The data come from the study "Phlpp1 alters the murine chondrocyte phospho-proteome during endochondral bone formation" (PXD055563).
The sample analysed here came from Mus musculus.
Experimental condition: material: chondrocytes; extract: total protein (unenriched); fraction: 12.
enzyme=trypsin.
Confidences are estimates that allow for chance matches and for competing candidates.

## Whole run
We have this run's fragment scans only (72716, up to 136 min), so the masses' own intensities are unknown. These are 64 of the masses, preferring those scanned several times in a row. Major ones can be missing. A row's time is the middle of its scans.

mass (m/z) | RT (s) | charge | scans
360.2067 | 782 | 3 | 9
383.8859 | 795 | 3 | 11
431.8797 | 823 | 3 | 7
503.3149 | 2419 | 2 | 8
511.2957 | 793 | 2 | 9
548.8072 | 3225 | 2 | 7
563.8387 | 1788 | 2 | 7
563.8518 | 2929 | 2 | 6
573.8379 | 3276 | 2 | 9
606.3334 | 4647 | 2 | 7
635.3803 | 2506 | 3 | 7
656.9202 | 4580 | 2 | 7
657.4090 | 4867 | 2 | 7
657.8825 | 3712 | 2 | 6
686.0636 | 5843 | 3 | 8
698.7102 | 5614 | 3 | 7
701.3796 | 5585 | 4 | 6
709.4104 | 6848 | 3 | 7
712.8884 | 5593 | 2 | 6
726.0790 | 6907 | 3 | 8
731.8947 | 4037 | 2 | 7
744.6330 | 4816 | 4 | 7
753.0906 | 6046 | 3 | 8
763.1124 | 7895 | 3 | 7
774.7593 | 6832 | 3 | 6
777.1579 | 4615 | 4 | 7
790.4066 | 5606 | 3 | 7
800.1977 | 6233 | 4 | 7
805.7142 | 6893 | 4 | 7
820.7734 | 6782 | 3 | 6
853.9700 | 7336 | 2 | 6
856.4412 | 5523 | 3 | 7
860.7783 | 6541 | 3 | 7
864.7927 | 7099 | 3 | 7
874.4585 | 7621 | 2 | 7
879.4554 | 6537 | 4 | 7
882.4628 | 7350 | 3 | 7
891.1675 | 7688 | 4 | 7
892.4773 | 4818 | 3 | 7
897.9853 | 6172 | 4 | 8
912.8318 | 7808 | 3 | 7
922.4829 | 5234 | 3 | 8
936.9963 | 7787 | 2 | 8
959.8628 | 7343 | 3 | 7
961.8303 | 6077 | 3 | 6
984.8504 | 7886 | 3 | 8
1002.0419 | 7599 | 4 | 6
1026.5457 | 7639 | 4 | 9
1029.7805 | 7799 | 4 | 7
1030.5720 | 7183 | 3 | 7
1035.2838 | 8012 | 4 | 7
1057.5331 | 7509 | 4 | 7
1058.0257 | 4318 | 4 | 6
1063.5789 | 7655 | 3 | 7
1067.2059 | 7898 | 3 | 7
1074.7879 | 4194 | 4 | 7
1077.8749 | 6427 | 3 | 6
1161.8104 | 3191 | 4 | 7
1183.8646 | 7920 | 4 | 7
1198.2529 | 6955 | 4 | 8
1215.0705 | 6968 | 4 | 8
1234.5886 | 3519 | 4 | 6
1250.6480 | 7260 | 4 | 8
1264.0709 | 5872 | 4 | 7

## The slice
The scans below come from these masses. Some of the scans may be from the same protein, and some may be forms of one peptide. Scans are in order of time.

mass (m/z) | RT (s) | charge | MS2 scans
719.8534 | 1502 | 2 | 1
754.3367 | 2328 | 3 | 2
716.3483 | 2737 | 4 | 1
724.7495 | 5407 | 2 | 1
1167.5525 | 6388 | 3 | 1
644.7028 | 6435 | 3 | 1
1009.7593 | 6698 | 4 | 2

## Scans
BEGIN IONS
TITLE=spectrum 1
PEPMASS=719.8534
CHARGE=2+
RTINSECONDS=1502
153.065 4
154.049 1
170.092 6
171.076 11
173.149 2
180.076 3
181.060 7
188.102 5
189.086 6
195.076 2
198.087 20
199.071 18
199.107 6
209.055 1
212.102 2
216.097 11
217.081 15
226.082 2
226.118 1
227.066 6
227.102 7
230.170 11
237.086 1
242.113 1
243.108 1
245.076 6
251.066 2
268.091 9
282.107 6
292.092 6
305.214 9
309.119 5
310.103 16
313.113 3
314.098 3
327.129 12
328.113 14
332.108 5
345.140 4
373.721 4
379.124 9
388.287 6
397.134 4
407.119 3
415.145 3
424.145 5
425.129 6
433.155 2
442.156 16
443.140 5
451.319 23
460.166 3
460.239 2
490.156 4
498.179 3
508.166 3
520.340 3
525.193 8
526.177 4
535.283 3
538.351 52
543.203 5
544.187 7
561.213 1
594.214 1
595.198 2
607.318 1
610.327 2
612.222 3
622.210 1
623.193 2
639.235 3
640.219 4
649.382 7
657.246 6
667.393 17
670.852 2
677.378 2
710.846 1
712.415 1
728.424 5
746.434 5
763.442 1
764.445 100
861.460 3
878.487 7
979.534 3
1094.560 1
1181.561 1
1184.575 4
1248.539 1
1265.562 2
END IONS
Best match: QSEDTNPESK[TMTpro]
Certainty: 99%
From: Luc7-like protein 3 (Luc7l3, Q5SUF2)
Fragment ions: 451.319 = y1, 538.351 = y2, 667.393 = y3, 764.445 = y4, 878.487 = y5, 979.534 = y6, 1094.560 = y7, 216.097 = b2, 345.140 = b3, 460.166 = b4, 561.213 = b5, 520.340 = y2-18, 649.382 = y3-18, 746.434 = y4-18, 861.460 = y5-17, 198.087 = b2-18, 199.071 = b2-17, 327.129 = b3-18, 328.113 = b3-17, 442.156 = b4-18, 443.140 = b4-17, 543.203 = b5-18, 544.187 = b5-17, 657.246 = b6-18, 188.102 = a2, 710.846 = precursor-18(2+), 189.086 = SE-28 internal, 199.107 = PE-28 internal, 212.102 = NP internal, 217.081 = SE internal, 227.066 = ED-18 internal, 227.102 = PE internal, 245.076 = ED internal, 314.098 = SED-18 internal, 332.108 = SED internal, 433.155 = SEDT internal, 305.214 = intact tag

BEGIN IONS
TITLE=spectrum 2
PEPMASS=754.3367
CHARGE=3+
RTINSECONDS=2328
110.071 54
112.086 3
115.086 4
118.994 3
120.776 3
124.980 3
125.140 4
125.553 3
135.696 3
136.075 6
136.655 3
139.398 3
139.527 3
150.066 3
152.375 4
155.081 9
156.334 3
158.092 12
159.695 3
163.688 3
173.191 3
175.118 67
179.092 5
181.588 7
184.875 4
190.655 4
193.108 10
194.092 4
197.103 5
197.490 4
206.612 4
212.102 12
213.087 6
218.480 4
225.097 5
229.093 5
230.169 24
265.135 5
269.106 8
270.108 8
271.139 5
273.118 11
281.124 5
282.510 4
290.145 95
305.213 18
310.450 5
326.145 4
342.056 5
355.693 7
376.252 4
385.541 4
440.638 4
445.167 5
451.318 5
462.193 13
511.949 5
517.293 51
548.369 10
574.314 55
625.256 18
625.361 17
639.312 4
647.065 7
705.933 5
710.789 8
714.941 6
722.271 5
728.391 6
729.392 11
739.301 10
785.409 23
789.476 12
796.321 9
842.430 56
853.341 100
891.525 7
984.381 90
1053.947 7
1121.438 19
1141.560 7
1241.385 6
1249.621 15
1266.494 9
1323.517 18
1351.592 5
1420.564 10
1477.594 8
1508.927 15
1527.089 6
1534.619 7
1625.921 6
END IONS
Best match: [TMTpro]-PDGPGGGPGGSHMGGNYGDDR
Certainty: 99%
From: RNA-binding protein FUS (Fus, P56959)
Fragment ions: 175.118 = y1, 290.145 = y2, 462.193 = y4, 625.256 = y5, 739.301 = y6, 796.321 = y7, 853.341 = y8, 984.381 = y9, 1121.438 = y10, 517.293 = b2, 574.314 = b3, 728.391 = b5, 785.409 = b6, 842.430 = b7, 639.312 = b12(2+), 158.092 = y1-17, 273.118 = y2-17, 445.167 = y4-17, 722.271 = y6-17, 155.081 = GP internal, 197.103 = SH-28 internal, 212.102 = GPG internal, 225.097 = SH internal, 229.093 = GGN internal, 269.106 = HM internal, 270.108 = DGP internal, 110.071 = immonium H, 112.086 = immonium R-17, 136.075 = immonium Y, 305.213 = intact tag

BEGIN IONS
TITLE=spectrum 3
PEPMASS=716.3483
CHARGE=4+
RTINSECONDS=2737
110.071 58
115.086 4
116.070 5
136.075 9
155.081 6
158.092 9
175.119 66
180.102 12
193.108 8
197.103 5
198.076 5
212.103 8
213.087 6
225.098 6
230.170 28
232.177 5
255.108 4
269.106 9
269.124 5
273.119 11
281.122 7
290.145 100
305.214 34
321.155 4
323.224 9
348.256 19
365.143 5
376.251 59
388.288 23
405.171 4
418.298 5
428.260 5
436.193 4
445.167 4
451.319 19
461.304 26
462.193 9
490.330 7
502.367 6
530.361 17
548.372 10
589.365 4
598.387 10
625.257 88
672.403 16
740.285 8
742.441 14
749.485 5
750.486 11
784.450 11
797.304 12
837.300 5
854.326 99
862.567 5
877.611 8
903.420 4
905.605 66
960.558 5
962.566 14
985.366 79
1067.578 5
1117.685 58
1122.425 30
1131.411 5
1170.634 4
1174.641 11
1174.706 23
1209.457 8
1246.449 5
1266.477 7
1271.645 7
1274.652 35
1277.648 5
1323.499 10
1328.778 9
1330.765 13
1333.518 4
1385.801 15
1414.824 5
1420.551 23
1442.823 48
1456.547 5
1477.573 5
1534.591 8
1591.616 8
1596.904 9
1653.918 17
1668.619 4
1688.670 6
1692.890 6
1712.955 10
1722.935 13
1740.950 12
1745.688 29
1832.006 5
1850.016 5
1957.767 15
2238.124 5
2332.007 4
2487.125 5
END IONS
Relative to scan 2, the neutral mass is about 601.38 Da heavier. Shared peaks include scan 2's y1, y2, y4 and y5.
Best match: [TMTpro]-APK[TMTpro]PDGPGGGPGGSHMGGN[Deamidated]YGDDR
Certainty: 99%
From: RNA-binding protein FUS (Fus, P56959)
Fragment ions: 175.119 = y1, 290.145 = y2, 405.171 = y3, 462.193 = y4, 625.257 = y5, 740.285 = y6, 797.304 = y7, 854.326 = y8, 985.366 = y9, 1122.425 = y10, 1209.457 = y11, 1266.477 = y12, 1323.499 = y13, 1420.551 = y14, 1477.573 = y15, 1534.591 = y16, 1591.616 = y17, 1688.670 = y18, 1745.688 = y19, 1957.767 = y21, 2487.125 = y23, 376.251 = b1, 905.605 = b3, 1117.685 = b5, 1174.706 = b6, 1328.778 = b8, 1385.801 = b9, 1442.823 = b10, 1596.904 = b12, 1653.918 = b13, 1740.950 = b14, 2238.124 = b19, 158.092 = y1-17, 273.119 = y2-17, 445.167 = y4-17, 837.300 = y8-17, 1722.935 = b14-18, 348.256 = a1, 877.611 = a3, 1414.824 = a10, 1712.955 = a14, 155.081 = GP internal, 197.103 = SH-28 internal, 212.103 = GPG internal, 213.087 = PD internal, 225.098 = SH internal, 269.106 = HM internal, 269.124 = GPGG internal, 436.193 = PGGSH internal, 502.367 = PK[TMTpro]-28 internal, 530.361 = PK[TMTpro] internal, 742.441 = PK[TMTpro]PD internal, 110.071 = immonium H, 136.075 = immonium Y, 305.214 = intact tag

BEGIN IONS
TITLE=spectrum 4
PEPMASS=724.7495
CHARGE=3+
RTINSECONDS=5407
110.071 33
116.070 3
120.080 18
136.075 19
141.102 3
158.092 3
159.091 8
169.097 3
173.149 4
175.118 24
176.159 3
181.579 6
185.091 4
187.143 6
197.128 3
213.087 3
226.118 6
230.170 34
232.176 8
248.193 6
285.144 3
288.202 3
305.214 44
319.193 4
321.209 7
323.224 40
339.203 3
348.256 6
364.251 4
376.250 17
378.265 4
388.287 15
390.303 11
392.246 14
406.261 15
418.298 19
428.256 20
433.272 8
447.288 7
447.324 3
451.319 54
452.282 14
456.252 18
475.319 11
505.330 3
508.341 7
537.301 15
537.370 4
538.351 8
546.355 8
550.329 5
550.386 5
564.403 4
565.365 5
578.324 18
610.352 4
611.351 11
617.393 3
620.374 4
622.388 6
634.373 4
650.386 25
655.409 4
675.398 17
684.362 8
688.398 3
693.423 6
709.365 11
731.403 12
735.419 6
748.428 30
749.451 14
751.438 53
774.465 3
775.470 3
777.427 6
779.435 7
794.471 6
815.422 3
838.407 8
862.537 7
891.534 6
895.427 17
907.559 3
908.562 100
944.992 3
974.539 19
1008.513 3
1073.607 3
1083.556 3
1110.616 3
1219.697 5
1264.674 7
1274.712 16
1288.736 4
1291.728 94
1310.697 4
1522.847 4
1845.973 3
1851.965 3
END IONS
Best match: [TMTpro]-TMIVLAESDPGFK[TMTpro]R
Certainty: 99%
From: Protein Noxp20 (Fam114a1, Q9D281)
Fragment ions: 175.118 = y1, 908.562 = y5, 1110.616 = y7, 1310.697 = y9, 1522.847 = y11, 406.261 = b1, 537.301 = b2, 650.386 = b3, 749.451 = b4, 862.537 = b5, 1264.674 = b9, 158.092 = y1-17, 891.534 = y5-17, 378.265 = a1, 622.388 = a3, 120.080 = immonium F, 305.214 = intact tag

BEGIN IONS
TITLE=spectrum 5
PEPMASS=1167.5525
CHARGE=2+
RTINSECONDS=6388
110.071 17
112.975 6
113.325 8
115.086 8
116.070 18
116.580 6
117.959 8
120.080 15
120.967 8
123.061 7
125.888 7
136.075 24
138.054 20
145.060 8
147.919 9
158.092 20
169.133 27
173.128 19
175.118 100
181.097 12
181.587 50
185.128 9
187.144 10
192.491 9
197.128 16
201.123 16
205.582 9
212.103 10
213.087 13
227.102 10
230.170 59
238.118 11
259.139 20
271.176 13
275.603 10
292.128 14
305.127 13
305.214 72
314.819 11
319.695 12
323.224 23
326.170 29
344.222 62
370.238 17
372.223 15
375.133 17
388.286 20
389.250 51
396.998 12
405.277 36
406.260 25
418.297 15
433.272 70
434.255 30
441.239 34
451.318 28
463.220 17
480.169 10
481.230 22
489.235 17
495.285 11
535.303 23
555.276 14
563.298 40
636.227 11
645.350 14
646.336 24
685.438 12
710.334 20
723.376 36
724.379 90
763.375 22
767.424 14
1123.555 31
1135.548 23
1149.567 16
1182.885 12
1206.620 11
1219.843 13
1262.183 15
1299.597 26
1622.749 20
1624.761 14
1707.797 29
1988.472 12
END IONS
Best match: [TMTpro]-EEM[Oxidation]PVEYMLEMQDITR
Certainty: 90%
From: Beta-hexosaminidase subunit alpha (Hexa, P29416)
Fragment ions: 175.118 = y1, 389.250 = y3, 763.375 = y6, 1299.597 = y10, 1624.761 = y13, 434.255 = b1, 563.298 = b2, 710.334 = b3, 158.092 = y1-17, 259.139 = y2-17, 372.223 = y3-17, 1707.797 = y14-64, 646.336 = b3-64, 406.260 = a1, 535.303 = a2, 1135.548 = precursor-64(2+), 326.170 = PVE internal, 375.133 = MQD internal, 489.235 = PVEY internal, 136.075 = immonium Y, 305.214 = intact tag

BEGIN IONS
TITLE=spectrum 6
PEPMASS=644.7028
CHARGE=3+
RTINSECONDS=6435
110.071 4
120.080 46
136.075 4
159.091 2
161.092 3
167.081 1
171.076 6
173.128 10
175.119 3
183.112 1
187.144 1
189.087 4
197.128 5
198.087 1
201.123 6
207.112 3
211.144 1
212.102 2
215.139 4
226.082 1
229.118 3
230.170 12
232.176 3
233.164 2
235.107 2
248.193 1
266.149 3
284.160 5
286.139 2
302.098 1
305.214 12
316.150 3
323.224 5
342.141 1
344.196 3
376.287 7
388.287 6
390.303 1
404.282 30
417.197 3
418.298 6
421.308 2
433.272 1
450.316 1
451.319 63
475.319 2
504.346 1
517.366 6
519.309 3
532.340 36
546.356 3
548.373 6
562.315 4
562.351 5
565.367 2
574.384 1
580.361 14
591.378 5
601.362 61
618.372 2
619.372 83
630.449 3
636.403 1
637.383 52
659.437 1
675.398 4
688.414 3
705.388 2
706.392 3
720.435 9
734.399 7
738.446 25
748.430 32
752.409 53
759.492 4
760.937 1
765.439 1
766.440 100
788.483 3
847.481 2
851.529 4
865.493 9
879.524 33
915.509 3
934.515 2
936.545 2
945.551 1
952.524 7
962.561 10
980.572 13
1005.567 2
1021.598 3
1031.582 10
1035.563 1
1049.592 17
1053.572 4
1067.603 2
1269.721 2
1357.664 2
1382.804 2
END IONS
Best match: [TMTpro]-VQSFLTSLDGEK[TMTpro]
Certainty: 99%
From: Protein Noxp20 (Fam114a1, Q9D281)
Fragment ions: 451.319 = y1, 580.361 = y2, 637.383 = y3, 752.409 = y4, 865.493 = y5, 952.524 = y6, 1053.572 = y7, 404.282 = b1, 532.340 = b2, 619.372 = b3, 766.440 = b4, 879.524 = b5, 980.572 = b6, 1067.603 = b7, 562.351 = y2-18, 734.399 = y4-18, 847.481 = y5-18, 934.515 = y6-18, 1035.563 = y7-18, 601.362 = b3-18, 748.430 = b4-18, 962.561 = b6-18, 1049.592 = b7-18, 376.287 = a1, 504.346 = a2, 591.378 = a3, 738.446 = a4, 851.529 = a5, 161.092 = TS-28 internal, 171.076 = TS-18 internal, 173.128 = SL-28 internal, 183.112 = SL-18 internal, 187.144 = LT-28 internal, 189.087 = TS internal, 197.128 = LT-18 internal, 201.123 = SL internal, 207.112 = SF-28 internal, 215.139 = LT internal, 229.118 = LD internal, 235.107 = SF internal, 286.139 = LDG internal, 302.098 = DGE internal, 316.150 = SLD internal, 417.197 = TSLD internal, 120.080 = immonium F, 305.214 = intact tag

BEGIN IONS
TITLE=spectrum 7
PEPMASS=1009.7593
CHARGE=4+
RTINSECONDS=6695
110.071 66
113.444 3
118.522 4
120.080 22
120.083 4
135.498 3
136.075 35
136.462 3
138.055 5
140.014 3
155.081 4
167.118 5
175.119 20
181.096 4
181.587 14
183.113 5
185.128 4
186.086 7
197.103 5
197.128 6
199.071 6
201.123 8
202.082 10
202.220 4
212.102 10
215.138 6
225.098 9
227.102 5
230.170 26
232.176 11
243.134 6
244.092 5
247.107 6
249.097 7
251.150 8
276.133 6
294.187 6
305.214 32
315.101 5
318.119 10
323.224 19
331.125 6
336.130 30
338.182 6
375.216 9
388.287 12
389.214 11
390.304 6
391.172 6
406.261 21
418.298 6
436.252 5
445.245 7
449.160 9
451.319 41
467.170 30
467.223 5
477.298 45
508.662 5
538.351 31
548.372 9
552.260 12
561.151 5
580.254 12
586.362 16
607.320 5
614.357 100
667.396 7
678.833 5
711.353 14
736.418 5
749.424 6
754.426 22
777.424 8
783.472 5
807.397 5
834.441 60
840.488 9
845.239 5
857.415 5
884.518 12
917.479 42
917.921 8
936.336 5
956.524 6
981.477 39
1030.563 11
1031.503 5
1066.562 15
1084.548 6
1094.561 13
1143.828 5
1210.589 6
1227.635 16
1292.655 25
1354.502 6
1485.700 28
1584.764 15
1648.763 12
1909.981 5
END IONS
Best match: [TMTpro]-TAHYGM[Oxidation]LFDEYQGLSHLEALEILSNESESK[TMTpro]
Certainty: 99%
From: Protein Noxp20 (Fam114a1, Q9D281)
Fragment ions: 451.319 = y1, 538.351 = y2, 667.396 = y3, 754.426 = y4, 1084.548 = y7, 406.261 = b1, 477.298 = b2, 614.357 = b3, 777.424 = b4, 389.214 = b4(2+), 834.441 = b5, 981.477 = b6, 1094.561 = b7, 678.833 = b9(2+), 1485.700 = b10, 1648.763 = b11, 736.418 = y4-18, 917.479 = b6-64, 1030.563 = b7-64, 1292.655 = b9-64, 1584.764 = b11-64, 586.362 = a3, 749.424 = a4, 1066.562 = a7, 183.113 = LS-18 internal, 185.128 = AL internal, 186.086 = QG internal, 197.103 = SH-28 internal, 201.123 = LS internal, 202.082 = SN internal, 215.138 = LE-28 internal, 225.098 = SH internal, 243.134 = LE internal, 244.092 = NE internal, 251.150 = HL internal, 331.125 = SNE internal, 338.182 = LSH internal, 467.223 = SHLE internal, 110.071 = immonium H, 120.080 = immonium F, 136.075 = immonium Y, 305.214 = intact tag

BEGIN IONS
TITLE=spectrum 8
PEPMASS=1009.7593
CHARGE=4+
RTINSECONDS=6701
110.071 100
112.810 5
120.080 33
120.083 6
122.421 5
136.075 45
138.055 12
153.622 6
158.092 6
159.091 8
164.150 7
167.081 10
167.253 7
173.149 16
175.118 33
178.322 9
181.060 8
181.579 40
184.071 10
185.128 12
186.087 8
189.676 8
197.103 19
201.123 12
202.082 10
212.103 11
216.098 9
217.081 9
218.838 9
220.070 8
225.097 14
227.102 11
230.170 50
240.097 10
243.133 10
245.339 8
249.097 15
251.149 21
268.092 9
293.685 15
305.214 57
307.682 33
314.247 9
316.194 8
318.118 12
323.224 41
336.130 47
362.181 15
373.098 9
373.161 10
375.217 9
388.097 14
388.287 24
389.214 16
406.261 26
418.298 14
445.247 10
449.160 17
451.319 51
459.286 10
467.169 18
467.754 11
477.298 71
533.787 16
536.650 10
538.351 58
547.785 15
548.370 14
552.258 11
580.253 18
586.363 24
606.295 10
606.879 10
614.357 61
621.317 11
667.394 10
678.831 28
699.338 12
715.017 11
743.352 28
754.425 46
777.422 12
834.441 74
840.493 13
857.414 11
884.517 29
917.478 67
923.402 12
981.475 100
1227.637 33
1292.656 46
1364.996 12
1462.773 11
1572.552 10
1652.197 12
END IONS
The same precursor as scan 7 and at about the same time. The peaks in common include that scan's b4(2+), b5, b6, b9(2+), y1, y2, y3 and y4.
Best match: [TMTpro]-TAHYGM[Oxidation]LFDEYQGLSHLEALEILSNESESK[TMTpro]
Certainty: 90%
From: Protein Noxp20 (Fam114a1, Q9D281)
Fragment ions: 451.319 = y1, 538.351 = y2, 667.394 = y3, 754.425 = y4, 406.261 = b1, 477.298 = b2, 614.357 = b3, 307.682 = b3(2+), 777.422 = b4, 389.214 = b4(2+), 834.441 = b5, 981.475 = b6, 547.785 = b7(2+), 621.317 = b8(2+), 678.831 = b9(2+), 743.352 = b10(2+), 459.286 = b2-18, 917.478 = b6-64, 1292.656 = b9-64, 586.363 = a3, 158.092 = QG-28 internal, 184.071 = SN-18 internal, 185.128 = AL internal, 186.087 = QG internal, 197.103 = SH-28 internal, 201.123 = LS internal, 202.082 = SN internal, 217.081 = ES internal, 225.097 = SH internal, 243.133 = LE internal, 251.149 = HL internal, 110.071 = immonium H, 120.080 = immonium F, 136.075 = immonium Y, 305.214 = intact tag

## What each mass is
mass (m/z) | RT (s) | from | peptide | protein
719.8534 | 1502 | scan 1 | QSEDTNPESK[TMTpro] | Luc7l3
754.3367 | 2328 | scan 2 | [TMTpro]-PDGPGGGPGGSHMGGNYGDDR | Fus
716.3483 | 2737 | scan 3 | [TMTpro]-APK[TMTpro]PDGPGGGPGGSHMGGN[Deamidated]YGDDR | Fus
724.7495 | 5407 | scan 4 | [TMTpro]-TMIVLAESDPGFK[TMTpro]R | Fam114a1
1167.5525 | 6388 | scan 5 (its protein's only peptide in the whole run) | [TMTpro]-EEM[Oxidation]PVEYMLEMQDITR | Hexa (rests on one peptide)
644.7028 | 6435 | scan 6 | [TMTpro]-VQSFLTSLDGEK[TMTpro] | Fam114a1
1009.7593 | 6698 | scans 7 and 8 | [TMTpro]-TAHYGM[Oxidation]LFDEYQGLSHLEALEILSNESESK[TMTpro] | Fam114a1

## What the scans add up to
- Scans 2 and 3: 2 peptides of RNA-binding protein FUS (Fus, P56959). These scans cover residues 442-465 of its 518 residues.
- Scans 4, 6, 7 and 8: 3 peptides of Protein Noxp20 (Fam114a1, Q9D281). These scans cover residues 239-252 and 287-328 of its 569 residues.